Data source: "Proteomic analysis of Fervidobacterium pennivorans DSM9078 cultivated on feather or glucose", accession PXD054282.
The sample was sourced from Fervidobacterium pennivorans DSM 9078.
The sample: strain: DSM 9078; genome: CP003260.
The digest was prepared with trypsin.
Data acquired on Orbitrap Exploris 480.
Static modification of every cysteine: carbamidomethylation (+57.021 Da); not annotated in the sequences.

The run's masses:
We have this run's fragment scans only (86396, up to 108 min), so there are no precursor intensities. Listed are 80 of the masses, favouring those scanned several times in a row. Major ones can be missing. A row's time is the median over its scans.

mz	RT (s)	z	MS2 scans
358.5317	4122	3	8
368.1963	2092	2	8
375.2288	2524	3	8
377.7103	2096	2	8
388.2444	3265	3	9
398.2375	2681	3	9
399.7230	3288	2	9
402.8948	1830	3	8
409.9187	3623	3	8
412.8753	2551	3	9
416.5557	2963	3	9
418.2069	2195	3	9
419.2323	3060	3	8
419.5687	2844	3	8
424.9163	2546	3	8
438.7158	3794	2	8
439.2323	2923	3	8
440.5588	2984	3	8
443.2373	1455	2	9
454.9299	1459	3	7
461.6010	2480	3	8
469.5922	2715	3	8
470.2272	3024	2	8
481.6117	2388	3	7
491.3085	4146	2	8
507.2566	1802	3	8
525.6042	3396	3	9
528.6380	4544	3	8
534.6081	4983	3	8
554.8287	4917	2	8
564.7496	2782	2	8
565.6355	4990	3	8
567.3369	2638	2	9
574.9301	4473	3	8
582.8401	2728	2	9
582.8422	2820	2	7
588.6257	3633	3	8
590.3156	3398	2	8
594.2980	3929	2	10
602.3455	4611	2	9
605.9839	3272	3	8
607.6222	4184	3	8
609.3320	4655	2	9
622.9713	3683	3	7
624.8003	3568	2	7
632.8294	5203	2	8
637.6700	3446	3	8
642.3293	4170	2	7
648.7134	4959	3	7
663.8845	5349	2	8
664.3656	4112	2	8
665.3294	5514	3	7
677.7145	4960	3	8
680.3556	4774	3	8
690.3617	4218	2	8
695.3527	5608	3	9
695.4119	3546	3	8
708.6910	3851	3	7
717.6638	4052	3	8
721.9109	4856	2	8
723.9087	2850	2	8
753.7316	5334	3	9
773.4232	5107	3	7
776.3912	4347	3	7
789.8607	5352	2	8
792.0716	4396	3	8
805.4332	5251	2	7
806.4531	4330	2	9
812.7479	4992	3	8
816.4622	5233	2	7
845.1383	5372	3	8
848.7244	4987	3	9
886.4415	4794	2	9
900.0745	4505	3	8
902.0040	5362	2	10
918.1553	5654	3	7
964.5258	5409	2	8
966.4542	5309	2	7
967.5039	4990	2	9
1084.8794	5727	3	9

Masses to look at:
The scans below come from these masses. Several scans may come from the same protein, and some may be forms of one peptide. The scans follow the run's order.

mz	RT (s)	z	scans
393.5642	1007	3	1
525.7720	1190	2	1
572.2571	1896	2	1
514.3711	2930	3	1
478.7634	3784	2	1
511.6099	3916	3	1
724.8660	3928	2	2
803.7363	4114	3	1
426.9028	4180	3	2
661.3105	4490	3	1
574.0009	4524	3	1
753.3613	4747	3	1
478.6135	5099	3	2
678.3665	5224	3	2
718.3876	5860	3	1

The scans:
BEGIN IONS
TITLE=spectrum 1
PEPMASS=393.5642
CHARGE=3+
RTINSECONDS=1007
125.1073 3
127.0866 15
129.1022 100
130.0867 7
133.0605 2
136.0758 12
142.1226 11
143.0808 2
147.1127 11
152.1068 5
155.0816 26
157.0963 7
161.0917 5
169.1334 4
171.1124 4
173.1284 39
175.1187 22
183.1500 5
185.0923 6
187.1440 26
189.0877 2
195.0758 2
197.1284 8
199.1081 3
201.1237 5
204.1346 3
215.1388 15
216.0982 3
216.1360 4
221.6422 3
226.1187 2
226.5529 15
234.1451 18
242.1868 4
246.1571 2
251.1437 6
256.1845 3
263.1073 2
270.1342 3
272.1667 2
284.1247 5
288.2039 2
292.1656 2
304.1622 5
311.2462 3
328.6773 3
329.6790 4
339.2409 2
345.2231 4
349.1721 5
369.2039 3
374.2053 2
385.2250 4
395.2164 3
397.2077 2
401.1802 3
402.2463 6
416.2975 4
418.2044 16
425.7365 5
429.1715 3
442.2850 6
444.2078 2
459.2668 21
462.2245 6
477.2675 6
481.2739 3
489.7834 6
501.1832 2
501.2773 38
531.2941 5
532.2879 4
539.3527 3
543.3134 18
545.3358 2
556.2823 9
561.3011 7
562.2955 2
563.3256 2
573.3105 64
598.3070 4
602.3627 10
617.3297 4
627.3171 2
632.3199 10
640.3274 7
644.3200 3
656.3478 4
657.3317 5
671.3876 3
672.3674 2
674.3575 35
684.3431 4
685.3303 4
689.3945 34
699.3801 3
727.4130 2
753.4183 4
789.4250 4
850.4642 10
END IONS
Suggested sequence: SIKPIYKDSK (0.99)
Ion assignments:
y1-18 129.1022
y1-17 130.0867
imm. Y 136.0758
y1 147.1127
a2 173.1284
b2 201.1237
y2-18 216.1360
y2 234.1451
y3 349.1721
y7^2 425.7365
y4 477.2675
y8-17^2 481.2739
y8^2 489.7834
b5 539.3527
y5 640.3274
y6 753.4183
y7 850.4642

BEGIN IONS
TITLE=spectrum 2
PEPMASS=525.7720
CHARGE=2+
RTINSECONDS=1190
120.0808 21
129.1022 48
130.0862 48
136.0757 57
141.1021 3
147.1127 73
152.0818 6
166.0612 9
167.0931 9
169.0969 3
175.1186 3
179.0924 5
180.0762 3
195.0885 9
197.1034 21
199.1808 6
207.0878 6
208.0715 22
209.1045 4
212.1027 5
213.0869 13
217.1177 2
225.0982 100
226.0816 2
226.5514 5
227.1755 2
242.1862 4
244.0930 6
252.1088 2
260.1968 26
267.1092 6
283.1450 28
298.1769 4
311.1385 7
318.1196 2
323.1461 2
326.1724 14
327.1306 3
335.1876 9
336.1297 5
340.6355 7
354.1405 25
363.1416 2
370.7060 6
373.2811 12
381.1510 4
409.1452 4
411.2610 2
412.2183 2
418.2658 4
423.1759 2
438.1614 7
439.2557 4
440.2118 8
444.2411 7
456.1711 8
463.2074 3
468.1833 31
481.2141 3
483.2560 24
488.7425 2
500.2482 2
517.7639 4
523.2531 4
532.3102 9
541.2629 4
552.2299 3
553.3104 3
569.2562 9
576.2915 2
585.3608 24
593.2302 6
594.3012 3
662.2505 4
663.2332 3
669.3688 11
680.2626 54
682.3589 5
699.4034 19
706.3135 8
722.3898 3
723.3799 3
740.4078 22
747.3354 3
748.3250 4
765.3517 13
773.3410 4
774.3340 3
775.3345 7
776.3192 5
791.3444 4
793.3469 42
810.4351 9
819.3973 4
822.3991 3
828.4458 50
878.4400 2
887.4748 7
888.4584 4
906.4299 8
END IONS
Suggested sequence: YFAHNGTIK (0.99)
Ion assignments:
imm. F 120.0808
y1-18 129.1022
y1-17 130.0862
imm. Y 136.0757
y1 147.1127
y2-18 242.1862
y2 260.1968
a2 283.1450
b2 311.1385
int AHN 323.1461
y6^2 335.1876
y7^2 370.7060
y4 418.2658
y8^2 444.2411
y5 532.3102
y6 669.3688
y7-18 722.3898
y7-17 723.3799
y7 740.4078
b7-18 773.3410
b7 791.3444
y8 887.4748

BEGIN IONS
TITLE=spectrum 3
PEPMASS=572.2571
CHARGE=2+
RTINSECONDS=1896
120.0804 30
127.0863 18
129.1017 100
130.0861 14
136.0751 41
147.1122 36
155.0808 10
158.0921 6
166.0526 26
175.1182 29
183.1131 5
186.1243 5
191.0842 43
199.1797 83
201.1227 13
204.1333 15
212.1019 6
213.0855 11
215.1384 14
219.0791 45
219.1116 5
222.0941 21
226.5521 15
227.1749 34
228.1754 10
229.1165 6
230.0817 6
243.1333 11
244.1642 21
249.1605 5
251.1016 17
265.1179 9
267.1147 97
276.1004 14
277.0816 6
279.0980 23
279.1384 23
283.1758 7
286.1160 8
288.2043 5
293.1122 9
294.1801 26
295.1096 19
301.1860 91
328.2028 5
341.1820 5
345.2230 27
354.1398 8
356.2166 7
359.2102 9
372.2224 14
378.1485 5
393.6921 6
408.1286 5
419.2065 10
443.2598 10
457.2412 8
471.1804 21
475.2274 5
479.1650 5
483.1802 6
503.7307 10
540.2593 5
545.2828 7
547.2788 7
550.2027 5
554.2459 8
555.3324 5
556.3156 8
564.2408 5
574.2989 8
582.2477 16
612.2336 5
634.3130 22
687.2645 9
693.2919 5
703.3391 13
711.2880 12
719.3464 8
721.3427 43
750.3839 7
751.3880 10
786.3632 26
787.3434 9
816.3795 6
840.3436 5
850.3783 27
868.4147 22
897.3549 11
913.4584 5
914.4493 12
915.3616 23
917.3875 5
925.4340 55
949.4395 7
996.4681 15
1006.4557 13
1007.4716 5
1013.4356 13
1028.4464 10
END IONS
Suggested sequence: M(ox)AGFSSSDGLR (0.99)
Ion assignments:
imm. F 120.0804
b2-64 155.0808
y1-17 158.0921
y1 175.1182
a2 191.0842
b3-64 212.1019
b2 219.0791
b3 276.1004
y2 288.2043
y3 345.2230
prec-64^2 540.2593
y5 547.2788
y6 634.3130
y7-18 703.3391
y7 721.3427
y8 868.4147
y9 925.4340
y10 996.4681
Another precursor seems to contribute: MYMEM(ox)AAPGK, charge 2, m/z 572.75; its peaks: y1 147.1122, y2 204.1333, b2 295.1096, y3 301.1860, y4 372.2224, y5 443.2598, y8 850.3783, y9 1013.4356

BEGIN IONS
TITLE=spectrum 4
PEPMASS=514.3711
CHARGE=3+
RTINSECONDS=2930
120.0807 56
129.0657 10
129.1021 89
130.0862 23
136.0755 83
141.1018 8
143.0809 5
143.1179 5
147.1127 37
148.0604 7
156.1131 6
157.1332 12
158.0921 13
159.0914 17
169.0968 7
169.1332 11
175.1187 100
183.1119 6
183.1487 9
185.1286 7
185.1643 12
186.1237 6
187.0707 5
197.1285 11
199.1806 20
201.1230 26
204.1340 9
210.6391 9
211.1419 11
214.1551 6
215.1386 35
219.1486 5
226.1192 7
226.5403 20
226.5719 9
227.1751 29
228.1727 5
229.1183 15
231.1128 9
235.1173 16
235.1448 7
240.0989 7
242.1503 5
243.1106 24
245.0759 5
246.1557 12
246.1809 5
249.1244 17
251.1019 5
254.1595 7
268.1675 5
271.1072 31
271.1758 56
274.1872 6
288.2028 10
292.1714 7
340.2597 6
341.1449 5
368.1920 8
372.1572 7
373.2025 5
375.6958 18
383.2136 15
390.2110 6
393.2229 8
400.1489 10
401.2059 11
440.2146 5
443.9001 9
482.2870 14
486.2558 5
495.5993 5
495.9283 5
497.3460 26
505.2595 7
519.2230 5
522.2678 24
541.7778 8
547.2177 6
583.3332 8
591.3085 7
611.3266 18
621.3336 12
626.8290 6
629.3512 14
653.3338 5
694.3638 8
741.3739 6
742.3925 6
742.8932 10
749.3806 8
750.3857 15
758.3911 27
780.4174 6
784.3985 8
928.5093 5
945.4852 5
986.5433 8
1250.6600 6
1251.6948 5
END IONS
Suggested sequence: unknown

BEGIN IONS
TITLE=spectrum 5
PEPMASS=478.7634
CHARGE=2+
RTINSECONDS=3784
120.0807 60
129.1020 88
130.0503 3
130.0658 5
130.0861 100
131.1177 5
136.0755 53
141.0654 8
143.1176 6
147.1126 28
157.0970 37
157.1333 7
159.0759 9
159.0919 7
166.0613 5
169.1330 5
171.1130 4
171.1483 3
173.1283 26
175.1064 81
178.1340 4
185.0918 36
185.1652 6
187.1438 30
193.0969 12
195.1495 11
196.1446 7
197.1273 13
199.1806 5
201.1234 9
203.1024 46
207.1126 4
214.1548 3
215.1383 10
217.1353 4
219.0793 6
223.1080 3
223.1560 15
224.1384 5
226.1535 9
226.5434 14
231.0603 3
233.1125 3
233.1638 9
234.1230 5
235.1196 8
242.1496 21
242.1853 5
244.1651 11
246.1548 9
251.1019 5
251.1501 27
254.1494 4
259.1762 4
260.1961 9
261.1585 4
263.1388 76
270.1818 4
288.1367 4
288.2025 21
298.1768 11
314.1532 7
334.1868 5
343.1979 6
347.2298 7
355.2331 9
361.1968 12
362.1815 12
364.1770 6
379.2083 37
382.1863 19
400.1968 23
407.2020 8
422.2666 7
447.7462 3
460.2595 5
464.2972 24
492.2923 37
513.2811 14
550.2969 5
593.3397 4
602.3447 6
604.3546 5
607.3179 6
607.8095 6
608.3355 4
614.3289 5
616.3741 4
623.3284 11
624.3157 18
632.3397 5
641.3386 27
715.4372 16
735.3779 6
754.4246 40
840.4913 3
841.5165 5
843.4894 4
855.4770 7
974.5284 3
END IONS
Suggested sequence: TTLQLHPF (0.99)
Ion assignments:
imm. F 120.0807
a2 175.1064
b2-18 185.0918
b2 203.1024
y2 263.1388
b3-18 298.1768
int TLQ 343.1979
int LQL 355.2331
int QLH 379.2083
y3-18 382.1863
y3 400.1968
int LQLH 492.2923
y4 513.2811
y5-17 624.3157
y5 641.3386
y6 754.4246
y7 855.4770

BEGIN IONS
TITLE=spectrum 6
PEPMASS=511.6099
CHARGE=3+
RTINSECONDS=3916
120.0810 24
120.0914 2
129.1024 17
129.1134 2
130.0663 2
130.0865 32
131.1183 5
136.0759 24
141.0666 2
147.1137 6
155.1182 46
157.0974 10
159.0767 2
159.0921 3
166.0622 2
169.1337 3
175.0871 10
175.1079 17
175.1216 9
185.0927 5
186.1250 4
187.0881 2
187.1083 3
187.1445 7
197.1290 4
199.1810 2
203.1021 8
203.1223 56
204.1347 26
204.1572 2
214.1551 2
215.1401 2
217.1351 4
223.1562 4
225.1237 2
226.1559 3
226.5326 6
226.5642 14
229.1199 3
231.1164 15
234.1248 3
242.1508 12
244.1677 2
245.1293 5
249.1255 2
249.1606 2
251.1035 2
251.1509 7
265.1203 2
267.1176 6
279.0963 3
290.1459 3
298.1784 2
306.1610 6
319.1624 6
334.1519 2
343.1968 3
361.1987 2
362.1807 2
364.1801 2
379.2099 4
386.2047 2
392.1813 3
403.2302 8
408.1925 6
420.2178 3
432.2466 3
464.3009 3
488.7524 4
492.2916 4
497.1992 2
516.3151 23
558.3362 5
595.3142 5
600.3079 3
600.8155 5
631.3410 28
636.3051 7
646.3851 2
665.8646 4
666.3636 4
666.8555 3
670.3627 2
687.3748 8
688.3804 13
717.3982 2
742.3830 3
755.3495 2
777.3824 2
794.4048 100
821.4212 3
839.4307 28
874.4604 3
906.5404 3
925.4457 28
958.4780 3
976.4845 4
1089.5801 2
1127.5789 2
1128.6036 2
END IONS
Relative to scan 5, this peptide measures about 576.30 Da heavier. Shared peaks include scan 5's b2. Moved by the same mass: that scan's y2 to 839.4307 (y7 here), y3 to 976.4845 (y8 here), y4 to 1089.5801 (y9 here).
Suggested sequence: TTLQLHPFYIDGK (0.99)
Ion assignments:
imm. F 120.0810
y1-18 129.1024
y1-17 130.0865
imm. Y 136.0759
y1 147.1137
a2 175.1079
b2-18 185.0927
y2-18 186.1250
y2-17 187.1083
b2 203.1021
y2 204.1347
b3-18 298.1784
y3 319.1624
int TLQ 343.1968
int QLH 379.2099
int YID 392.1813
int PFY 408.1925
y7^2 420.2178
y4 432.2466
y8^2 488.7524
int LQLH 492.2916
y5 595.3142
y10-18^2 600.3079
y10-17^2 600.8155
int PFYID 636.3051
y11^2 665.8646
y11^2 13C 666.3636
y6 742.3830
y7-18 821.4212
y7 839.4307
y8-18 958.4780
y8 976.4845
y9 1089.5801

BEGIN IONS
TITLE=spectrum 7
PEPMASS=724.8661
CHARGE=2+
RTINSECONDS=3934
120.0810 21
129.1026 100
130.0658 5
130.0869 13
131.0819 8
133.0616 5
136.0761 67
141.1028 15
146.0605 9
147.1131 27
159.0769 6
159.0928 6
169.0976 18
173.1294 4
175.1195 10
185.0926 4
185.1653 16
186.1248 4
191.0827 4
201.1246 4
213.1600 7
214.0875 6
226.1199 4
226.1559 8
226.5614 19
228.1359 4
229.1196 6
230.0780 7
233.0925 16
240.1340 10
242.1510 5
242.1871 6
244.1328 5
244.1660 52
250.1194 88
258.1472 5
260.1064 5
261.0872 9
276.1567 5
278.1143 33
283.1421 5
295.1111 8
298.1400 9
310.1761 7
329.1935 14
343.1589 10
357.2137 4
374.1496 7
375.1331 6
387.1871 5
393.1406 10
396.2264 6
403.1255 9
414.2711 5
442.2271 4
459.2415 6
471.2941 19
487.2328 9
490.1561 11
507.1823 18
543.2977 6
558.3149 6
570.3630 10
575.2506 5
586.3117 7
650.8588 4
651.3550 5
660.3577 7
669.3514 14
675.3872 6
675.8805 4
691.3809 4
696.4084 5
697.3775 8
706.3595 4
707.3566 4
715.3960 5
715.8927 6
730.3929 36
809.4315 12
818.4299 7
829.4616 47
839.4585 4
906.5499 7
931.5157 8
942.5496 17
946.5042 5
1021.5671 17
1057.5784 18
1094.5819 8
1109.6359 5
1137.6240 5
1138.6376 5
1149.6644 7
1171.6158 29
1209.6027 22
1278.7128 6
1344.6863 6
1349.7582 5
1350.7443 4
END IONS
Suggested sequence: NYNDIVCVGGLPK (0.99)
Ion assignments:
y1-18 129.1026
y1-17 130.0869
imm. Y 136.0761
y1 147.1131
int IV-28 185.1653
int DI-28 201.1246
int IV 213.1600
y2-18 226.1559
int GGL 228.1359
int DI 229.1196
int ND 230.0780
y2 244.1660
a2 250.1194
b2-18 260.1064
b2-17 261.0872
b2 278.1143
int NDI 343.1589
b3-18 374.1496
b3-17 375.1331
int YND 393.1406
y4 414.2711
int NDIV 442.2271
y5 471.2941
b4-17 490.1561
b4 507.1823
y6 570.3630
y11^2 586.3117
y7 730.3929
y8 829.4616
y9 942.5496
y10 1057.5784
y11 1171.6158

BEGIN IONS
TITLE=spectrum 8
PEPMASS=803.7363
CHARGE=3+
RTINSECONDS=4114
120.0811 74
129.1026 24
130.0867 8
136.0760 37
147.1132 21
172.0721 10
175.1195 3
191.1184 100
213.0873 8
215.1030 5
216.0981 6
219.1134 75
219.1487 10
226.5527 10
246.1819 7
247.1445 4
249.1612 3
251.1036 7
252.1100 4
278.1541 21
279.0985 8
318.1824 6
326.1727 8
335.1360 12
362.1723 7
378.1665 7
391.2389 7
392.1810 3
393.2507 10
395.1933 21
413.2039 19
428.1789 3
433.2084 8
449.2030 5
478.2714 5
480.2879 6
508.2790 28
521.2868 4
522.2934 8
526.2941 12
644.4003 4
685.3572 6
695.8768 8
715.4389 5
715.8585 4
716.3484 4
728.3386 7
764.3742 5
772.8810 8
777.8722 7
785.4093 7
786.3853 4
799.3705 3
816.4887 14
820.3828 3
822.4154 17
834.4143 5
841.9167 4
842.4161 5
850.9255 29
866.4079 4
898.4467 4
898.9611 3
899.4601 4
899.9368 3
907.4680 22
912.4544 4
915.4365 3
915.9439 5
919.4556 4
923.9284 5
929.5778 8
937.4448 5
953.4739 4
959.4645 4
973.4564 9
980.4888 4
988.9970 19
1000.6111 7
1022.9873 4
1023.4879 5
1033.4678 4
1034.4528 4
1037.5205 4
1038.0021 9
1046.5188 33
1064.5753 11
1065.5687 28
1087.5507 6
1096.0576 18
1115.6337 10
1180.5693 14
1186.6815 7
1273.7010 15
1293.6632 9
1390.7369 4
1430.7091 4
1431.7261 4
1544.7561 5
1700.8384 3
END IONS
Suggested sequence: AFVDYLGVNHIDKDHYEFVK (0.99)
Ion assignments:
imm. F 120.0811
y1-18 129.1026
y1-17 130.0867
imm. Y 136.0760
y1 147.1132
a2 191.1184
int VD 215.1030
b2 219.1134
int FV-28 219.1487
y2 246.1819
int FV 247.1445
int DY-28 251.1036
int NH 252.1100
int DY 279.0985
b3 318.1824
int FVD 362.1723
int VDY 378.1665
int DYL 392.1810
y3 393.2507
b4 433.2084
int DYLG 449.2030
y4 522.2934
y5 685.3572
y11^2 715.8585
y12-17^2 764.3742
y12^2 772.8810
y6 822.4154
y14-18^2 841.9167
y14-17^2 842.4161
y14^2 850.9255
y15-17^2 898.9611
y15-17^2 13C 899.4601
y15^2 907.4680
y7 937.4448
y16-17^2 980.4888
y16^2 988.9970
y17-17^2 1038.0021
y17^2 1046.5188
y18^2 1096.0576
y9 1180.5693
y11 1430.7091
y12 1544.7561
y14 1700.8384

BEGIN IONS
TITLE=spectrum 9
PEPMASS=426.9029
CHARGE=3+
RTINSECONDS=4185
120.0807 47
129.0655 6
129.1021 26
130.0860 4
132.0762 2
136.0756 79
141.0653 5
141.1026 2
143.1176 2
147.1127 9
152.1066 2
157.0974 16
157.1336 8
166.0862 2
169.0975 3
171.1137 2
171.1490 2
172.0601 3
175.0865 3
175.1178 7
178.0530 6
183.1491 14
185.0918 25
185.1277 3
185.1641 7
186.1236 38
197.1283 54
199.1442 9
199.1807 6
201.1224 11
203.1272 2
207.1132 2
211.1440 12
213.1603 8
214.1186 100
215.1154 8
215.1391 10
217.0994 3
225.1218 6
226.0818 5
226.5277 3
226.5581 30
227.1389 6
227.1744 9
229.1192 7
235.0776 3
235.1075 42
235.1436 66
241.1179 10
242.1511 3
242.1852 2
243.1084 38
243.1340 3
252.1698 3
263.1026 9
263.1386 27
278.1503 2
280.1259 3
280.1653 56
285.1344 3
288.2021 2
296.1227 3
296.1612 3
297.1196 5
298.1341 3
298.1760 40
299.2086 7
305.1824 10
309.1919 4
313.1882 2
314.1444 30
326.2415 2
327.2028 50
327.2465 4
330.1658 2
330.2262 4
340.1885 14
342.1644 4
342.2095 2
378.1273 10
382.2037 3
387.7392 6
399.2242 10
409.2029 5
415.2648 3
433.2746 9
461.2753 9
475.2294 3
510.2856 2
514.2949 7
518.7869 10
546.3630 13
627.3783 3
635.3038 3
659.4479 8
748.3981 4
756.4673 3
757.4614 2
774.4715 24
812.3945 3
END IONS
Suggested sequence: ELDFDLLKGTK (0.90)
Ion assignments:
imm. F 120.0807
y1-18 129.1021
y1-17 130.0860
y1 147.1127
a2 215.1391
b2-18 225.1218
b2 243.1340
y3 305.1824
a3 330.1658
y6^2 330.2262
y7^2 387.7392
y4-18 415.2648
y4 433.2746
y8^2 461.2753
y9^2 518.7869
y5 546.3630
y6 659.4479
y7-18 756.4673
y7 774.4715

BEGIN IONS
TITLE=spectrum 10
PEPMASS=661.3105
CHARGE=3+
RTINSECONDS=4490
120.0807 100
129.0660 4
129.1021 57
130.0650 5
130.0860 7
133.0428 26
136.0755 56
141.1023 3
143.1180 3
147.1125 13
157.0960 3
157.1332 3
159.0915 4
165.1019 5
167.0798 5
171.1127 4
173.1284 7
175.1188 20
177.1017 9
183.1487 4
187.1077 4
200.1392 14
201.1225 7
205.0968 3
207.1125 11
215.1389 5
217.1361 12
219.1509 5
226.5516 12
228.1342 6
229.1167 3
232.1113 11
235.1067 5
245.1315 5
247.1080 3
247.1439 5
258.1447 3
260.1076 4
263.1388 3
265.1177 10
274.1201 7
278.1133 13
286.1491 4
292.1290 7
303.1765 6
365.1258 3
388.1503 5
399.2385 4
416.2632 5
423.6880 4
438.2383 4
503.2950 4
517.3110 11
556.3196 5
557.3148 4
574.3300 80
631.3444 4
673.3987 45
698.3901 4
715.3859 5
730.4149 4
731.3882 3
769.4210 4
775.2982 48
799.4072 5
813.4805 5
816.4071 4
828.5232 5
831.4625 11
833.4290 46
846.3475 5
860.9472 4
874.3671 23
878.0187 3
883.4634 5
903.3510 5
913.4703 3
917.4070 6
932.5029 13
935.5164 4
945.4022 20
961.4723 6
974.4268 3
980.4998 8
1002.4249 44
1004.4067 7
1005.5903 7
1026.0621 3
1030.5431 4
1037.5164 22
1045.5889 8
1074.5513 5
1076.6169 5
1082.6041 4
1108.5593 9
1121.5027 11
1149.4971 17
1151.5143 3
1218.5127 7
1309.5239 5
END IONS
Suggested sequence: SDRDWDVAGFCVGTLQR (0.99)
Ion assignments:
imm. F 120.0807
int AG 129.0660
int VG-28 129.1021
imm. C(cam) 133.0428
int VA-28 143.1180
int VG 157.0960
imm. W 159.0915
int VA 171.1127
y1 175.1188
int GF-28 177.1017
int GF 205.0968
int TL 215.1389
int VAG 228.1342
int CV-28 232.1113
int VGT 258.1447
int CV 260.1076
y2-17 286.1491
y2 303.1765
int GFC 365.1258
b6^2 388.1503
y3-17 399.2385
y3 416.2632
y4 517.3110
y5-18 556.3196
y5 574.3300
y6 673.3987
b6 775.2982
y7-17 816.4071
y7 833.4290
b7 874.3671
a8 917.4070
b8 945.4022
a9 974.4268
y8 980.4998
b9 1002.4249
y9 1037.5164
y10 1108.5593
a10 1121.5027
b10 1149.4971
b11 1309.5239

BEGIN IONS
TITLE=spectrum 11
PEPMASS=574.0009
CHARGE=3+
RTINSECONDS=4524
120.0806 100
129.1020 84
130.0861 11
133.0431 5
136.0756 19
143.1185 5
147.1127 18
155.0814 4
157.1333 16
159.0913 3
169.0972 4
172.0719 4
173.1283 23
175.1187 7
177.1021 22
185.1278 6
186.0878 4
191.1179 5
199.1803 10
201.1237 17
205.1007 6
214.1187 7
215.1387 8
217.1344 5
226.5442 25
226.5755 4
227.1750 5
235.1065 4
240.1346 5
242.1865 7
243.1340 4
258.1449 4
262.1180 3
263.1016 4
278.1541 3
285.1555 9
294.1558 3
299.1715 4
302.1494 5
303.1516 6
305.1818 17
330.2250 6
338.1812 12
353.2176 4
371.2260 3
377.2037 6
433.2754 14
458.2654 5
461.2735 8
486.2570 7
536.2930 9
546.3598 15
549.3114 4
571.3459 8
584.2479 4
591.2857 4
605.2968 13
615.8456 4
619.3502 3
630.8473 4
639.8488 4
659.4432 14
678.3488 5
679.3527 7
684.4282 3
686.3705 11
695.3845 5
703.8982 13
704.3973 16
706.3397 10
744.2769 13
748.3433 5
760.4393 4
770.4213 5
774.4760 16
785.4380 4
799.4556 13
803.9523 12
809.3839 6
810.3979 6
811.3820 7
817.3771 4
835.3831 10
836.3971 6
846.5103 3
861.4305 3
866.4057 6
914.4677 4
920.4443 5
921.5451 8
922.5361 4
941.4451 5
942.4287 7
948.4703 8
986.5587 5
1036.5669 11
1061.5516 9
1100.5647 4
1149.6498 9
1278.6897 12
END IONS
Relative to scan 9, this peptide measures about 441.29 Da heavier. The peaks in common include that scan's y1, y3, y4, y5, y6, y6^2, y7 and y8^2. Moved by the same mass: that scan's b2 to 684.4282 (b6 here).
Suggested sequence: ISIKELDFDLLKGTK (0.99)
Ion assignments:
imm. F 120.0806
y1-18 129.1020
y1-17 130.0861
y1 147.1127
a2 173.1283
b2 201.1237
y3 305.1818
y6^2 330.2250
int IKE-18 353.2176
int IKE 371.2260
y4 433.2754
y8^2 461.2735
int KELD 486.2570
y5 546.3598
b5 571.3459
y11-18^2 630.8473
y11^2 639.8488
y6 659.4432
b6 684.4282
y12-17^2 695.3845
y12^2 703.8982
y12^2 13C 704.3973
y13^2 760.4393
y7 774.4760
b7 799.4556
y14^2 803.9523
y8 921.5451
y9 1036.5669
b9 1061.5516
y10 1149.6498
y11 1278.6897
Another precursor seems to contribute: ALNGVYWEVHGGFLR, charge 3, m/z 573.30; its peaks: y1 175.1187, b2 185.1278, b3 299.1715, y5 549.3114, y6 686.3705, y7 785.4380, y9 1100.5647

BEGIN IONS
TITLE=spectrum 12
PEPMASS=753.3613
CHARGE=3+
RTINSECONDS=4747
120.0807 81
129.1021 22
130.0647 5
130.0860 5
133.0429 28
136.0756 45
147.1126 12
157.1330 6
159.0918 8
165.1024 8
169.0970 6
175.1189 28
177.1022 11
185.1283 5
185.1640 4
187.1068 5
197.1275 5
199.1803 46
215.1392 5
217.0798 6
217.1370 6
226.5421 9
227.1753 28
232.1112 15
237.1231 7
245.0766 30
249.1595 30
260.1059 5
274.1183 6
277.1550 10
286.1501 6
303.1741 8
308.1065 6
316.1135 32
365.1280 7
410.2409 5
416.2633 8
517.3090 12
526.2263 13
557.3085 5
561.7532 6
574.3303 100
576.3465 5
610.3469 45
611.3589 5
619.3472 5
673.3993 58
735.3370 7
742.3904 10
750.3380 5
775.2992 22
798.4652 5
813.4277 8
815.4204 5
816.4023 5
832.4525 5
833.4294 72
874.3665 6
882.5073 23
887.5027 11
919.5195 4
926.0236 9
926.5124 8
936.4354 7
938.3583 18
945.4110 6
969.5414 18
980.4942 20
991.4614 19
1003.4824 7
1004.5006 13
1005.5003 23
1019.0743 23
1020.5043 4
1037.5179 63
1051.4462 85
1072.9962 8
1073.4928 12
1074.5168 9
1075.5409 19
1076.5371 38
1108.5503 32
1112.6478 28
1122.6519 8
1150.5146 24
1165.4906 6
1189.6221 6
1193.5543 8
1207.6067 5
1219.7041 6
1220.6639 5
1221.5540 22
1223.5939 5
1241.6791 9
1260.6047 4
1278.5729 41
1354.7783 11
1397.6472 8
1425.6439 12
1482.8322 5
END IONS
Relative to scan 10, the neutral mass is about 276.15 Da heavier. The peaks in common include scan 10's y3, y4, y5, y6, y7, y8, y9 and y10. Moved by the same mass, divided by the ion's charge: scan 10's b6 to 1051.4462 (b8 here), b6^2 to 526.2263 (b8^2 here), b7 to 1150.5146 (b9 here), b8 to 1221.5540 (b10 here), b9 to 1278.5729 (b11 here).
Suggested sequence: IYSDRDWDVAGFCVGTLQR (0.99)
Ion assignments:
imm. F 120.0807
imm. C(cam) 133.0429
imm. Y 136.0756
imm. W 159.0918
y1 175.1189
int TL-18 197.1275
int TL 215.1392
int CV-28 232.1112
a2 249.1595
int CV 260.1059
b2 277.1550
y2-17 286.1501
y2 303.1741
int FC 308.1065
int GFC 365.1280
y3 416.2633
y4 517.3090
b8^2 526.2263
y5-17 557.3085
y5 574.3303
y6 673.3993
b6 750.3380
y7-18 815.4204
y7-17 816.4023
y7 833.4294
y8 980.4942
y17^2 991.4614
y9 1037.5179
b8 1051.4462
y18^2 1072.9962
y18^2 13C 1073.4928
y10 1108.5503
b9 1150.5146
y11-18 1189.6221
a10 1193.5543
b10 1221.5540
b11 1278.5729
a12 1397.6472
b12 1425.6439

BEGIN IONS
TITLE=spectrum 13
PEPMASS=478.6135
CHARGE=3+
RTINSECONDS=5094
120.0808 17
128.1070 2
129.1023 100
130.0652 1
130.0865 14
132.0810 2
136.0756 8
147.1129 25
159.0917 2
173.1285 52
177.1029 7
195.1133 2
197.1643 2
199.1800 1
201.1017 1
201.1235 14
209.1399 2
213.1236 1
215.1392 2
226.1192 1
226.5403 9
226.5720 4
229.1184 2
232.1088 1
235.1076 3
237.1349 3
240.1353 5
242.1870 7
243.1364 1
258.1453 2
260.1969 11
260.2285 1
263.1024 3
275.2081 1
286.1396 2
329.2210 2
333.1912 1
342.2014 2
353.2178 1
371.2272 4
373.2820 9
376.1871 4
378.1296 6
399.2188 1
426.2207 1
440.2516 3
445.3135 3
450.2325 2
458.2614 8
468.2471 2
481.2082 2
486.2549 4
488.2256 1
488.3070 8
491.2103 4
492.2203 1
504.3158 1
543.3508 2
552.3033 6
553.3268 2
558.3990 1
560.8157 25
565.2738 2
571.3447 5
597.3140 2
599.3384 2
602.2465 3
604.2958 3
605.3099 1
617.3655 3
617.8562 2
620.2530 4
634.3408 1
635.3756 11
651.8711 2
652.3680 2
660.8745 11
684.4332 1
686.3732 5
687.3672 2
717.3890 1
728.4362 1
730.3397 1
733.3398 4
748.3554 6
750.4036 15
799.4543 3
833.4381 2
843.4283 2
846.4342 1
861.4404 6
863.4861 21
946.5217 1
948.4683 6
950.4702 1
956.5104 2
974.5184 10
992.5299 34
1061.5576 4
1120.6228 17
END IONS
Against scan 11, the neutral mass is about 286.16 Da lighter. Shared peaks include that scan's b2, b5, b6, b7, b9 and y1. Moved by the same mass: scan 11's y5 to 260.1969 (y2 here), y6 to 373.2820 (y3 here), y7 to 488.3070 (y4 here), y8 to 635.3756 (y5 here), y9 to 750.4036 (y6 here).
Suggested sequence: ISIKELDFDLLK (0.99)
Ion assignments:
imm. F 120.0808
y1-18 129.1023
y1-17 130.0865
y1 147.1129
a2 173.1285
b2 201.1235
int EL-28 215.1392
int LD 229.1184
int DF-28 235.1076
int KE-18 240.1353
y2-18 242.1870
int EL 243.1364
int KE 258.1453
y2 260.1969
int DF 263.1024
int SIK 329.2210
int DLL 342.2014
int IKE-18 353.2178
int IKE 371.2272
y3 373.2820
int LDF 376.1871
int DFD 378.1296
int SIKE 458.2614
int KELD 486.2549
y4 488.3070
int LDFD 491.2103
a5 543.3508
y9-17^2 552.3033
y9^2 560.8157
b5 571.3447
y5 635.3756
y11-18^2 651.8711
y11-18^2 13C 652.3680
y11^2 660.8745
b6 684.4332
y6 750.4036
b7 799.4543
y7 863.4861
b8 946.5217
y8-18 974.5184
y8 992.5299
b9 1061.5576
y9 1120.6228

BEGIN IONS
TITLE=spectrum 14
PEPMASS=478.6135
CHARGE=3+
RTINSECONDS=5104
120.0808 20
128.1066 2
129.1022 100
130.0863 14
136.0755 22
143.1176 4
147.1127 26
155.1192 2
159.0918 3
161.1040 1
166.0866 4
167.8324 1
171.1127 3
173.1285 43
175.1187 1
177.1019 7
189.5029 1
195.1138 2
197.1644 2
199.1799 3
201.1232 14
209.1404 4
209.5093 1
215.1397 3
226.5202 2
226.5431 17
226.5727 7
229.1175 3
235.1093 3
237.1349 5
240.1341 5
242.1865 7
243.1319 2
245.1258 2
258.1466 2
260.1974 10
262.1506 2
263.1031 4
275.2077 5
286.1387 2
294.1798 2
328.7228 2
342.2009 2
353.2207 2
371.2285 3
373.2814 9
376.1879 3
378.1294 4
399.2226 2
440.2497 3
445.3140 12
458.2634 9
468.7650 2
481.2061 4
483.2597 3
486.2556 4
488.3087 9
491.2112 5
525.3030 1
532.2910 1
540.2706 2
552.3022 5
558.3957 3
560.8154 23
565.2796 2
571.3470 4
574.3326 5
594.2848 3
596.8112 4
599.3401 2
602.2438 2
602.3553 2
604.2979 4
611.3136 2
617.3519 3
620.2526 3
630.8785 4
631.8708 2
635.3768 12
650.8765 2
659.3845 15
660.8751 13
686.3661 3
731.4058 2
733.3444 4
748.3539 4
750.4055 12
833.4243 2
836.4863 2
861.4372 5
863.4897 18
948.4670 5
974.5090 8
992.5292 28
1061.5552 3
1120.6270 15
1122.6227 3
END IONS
The same precursor as scan 13 and at about the same time. Shared peaks include that scan's y4, y5, y6, y7, y8, y9, y9^2 and y11^2.
Suggested sequence: ISIKELDFDLLK (0.99)
Ion assignments:
imm. F 120.0808
y1-18 129.1022
y1-17 130.0863
y1 147.1127
a2 173.1285
b2 201.1232
int EL-28 215.1397
int LD 229.1175
int DF-28 235.1093
int KE-18 240.1341
y2-18 242.1865
int EL 243.1319
int KE 258.1466
y2 260.1974
int DF 263.1031
int DLL 342.2009
int IKE-18 353.2207
int IKE 371.2285
y3 373.2814
int LDF 376.1879
int DFD 378.1294
int SIKE 458.2634
int KELD 486.2556
y4 488.3087
int LDFD 491.2112
y9-17^2 552.3022
y9^2 560.8154
b5 571.3470
y10^2 617.3519
y5 635.3768
y11^2 660.8751
y6 750.4055
y7 863.4897
y8 992.5292
b9 1061.5552
y9 1120.6270

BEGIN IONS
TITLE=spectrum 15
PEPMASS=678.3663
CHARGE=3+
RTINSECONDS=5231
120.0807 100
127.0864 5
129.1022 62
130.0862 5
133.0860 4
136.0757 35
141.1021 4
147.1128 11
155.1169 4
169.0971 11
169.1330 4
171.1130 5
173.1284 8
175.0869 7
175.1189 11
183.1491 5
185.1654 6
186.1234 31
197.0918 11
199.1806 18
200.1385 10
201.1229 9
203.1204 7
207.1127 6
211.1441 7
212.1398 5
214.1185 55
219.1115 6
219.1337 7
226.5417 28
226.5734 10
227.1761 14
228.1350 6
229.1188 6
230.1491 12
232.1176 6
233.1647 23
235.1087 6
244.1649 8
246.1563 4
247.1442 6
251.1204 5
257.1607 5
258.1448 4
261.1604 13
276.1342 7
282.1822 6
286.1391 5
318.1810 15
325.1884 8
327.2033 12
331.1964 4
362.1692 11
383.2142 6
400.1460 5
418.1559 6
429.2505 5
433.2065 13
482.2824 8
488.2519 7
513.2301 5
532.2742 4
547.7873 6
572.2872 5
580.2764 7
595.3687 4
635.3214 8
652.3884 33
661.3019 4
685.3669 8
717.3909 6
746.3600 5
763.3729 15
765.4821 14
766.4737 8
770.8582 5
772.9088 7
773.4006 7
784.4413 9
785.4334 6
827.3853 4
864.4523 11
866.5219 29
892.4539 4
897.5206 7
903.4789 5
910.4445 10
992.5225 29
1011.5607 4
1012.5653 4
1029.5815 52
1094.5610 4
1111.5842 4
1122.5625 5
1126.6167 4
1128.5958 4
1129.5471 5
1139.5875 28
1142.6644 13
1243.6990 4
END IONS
Suggested sequence: VNLFSDNTIYTLGIVHAR (0.99)
Ion assignments:
imm. F 120.0807
imm. Y 136.0757
y1 175.1189
a2 186.1234
b2-17 197.0918
b2 214.1185
y2 246.1563
y6-17^2 318.1810
b3 327.2033
y3 383.2142
int SDNT 418.1559
y4 482.2824
y5 595.3687
y6 652.3884
y7 765.4821
y8 866.5219
y9-17 1012.5653
y9 1029.5815
y10 1142.6644

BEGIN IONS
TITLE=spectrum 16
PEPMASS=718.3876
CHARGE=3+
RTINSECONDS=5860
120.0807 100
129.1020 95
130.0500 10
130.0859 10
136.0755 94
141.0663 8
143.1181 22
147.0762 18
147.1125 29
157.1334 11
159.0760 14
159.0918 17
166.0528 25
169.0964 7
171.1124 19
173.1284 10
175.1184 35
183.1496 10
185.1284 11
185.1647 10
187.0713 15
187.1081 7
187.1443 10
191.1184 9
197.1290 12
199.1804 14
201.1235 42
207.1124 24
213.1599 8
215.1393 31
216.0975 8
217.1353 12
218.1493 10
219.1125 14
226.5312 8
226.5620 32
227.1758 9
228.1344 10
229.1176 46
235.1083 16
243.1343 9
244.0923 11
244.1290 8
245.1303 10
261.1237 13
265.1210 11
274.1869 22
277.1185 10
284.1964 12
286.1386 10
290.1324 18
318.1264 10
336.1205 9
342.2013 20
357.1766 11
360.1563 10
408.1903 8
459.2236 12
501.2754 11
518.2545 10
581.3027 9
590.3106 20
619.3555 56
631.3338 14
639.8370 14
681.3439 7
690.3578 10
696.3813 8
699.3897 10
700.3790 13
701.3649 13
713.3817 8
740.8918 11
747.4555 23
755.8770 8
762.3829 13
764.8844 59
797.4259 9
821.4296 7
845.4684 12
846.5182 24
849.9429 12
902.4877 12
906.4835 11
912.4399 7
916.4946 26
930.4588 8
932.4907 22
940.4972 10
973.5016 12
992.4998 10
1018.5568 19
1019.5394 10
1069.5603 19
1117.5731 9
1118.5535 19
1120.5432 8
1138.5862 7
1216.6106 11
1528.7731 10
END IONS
Suggested sequence: DLIIGLPASGFHSNGWSLIR (0.99)
Ion assignments:
imm. F 120.0807
imm. W 159.0918
y1 175.1184
a2 201.1235
int ASG 216.0975
b2 229.1176
int IIG 284.1964
b3 342.2013
y14-18^2 755.8770
y14^2 764.8844
y15^2 821.4296
y7 845.4684
y16^2 849.9429
y17^2 906.4835
y8 932.4907
y9 1069.5603
y10 1216.6106
y14 1528.7731

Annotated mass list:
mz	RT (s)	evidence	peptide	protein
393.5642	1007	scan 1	SIKPIYKDSK	Glutamine amidotransferase (H9UB19)
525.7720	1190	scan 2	YFAHNGTIK	Glutamine amidotransferase (H9UB19)
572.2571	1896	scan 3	M(ox)AGFSSSDGLR	Glutamine amidotransferase (H9UB19)
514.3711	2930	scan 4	unlabelled	-
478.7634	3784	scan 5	TTLQLHPF	Glutamine amidotransferase (H9UB19)
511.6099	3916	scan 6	TTLQLHPFYIDGK	Glutamine amidotransferase (H9UB19)
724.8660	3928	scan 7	NYNDIVCVGGLPK	Phosphoribosylformylglycinamidine cyclo-ligase (H9UES4)
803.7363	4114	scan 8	AFVDYLGVNHIDKDHYEFVK	Phosphoribosylformylglycinamidine cyclo-ligase (H9UES4)
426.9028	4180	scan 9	ELDFDLLKGTK	Phosphoribosylformylglycinamidine cyclo-ligase (H9UES4)
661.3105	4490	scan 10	SDRDWDVAGFCVGTLQR	Phosphoribosylformylglycinamidine cyclo-ligase (H9UES4)
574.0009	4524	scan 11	ISIKELDFDLLKGTK	Phosphoribosylformylglycinamidine cyclo-ligase (H9UES4)
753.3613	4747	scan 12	IYSDRDWDVAGFCVGTLQR	Phosphoribosylformylglycinamidine cyclo-ligase (H9UES4)
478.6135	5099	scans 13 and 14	ISIKELDFDLLK	Phosphoribosylformylglycinamidine cyclo-ligase (H9UES4)
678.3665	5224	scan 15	VNLFSDNTIYTLGIVHAR	Glutamine amidotransferase (H9UB19)
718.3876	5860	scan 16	DLIIGLPASGFHSNGWSLIR	Phosphoribosylformylglycinamidine cyclo-ligase (H9UES4)

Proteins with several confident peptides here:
- Scans 1, 2, 3, 5, 6 and 15: 6 peptides of Glutamine amidotransferase (Ferpe_0581, H9UB19). These scans cover residues 4-14, 53-80 and 89-110 of its 227 residues.
- Scans 7, 8, 9, 10, 11, 12, 13, 14 and 16: 8 peptides of Phosphoribosylformylglycinamidine cyclo-ligase (Ferpe_1969, H9UES4). These scans cover residues 103-135, 159-177, 188-207 and 215-229 of its 330 residues.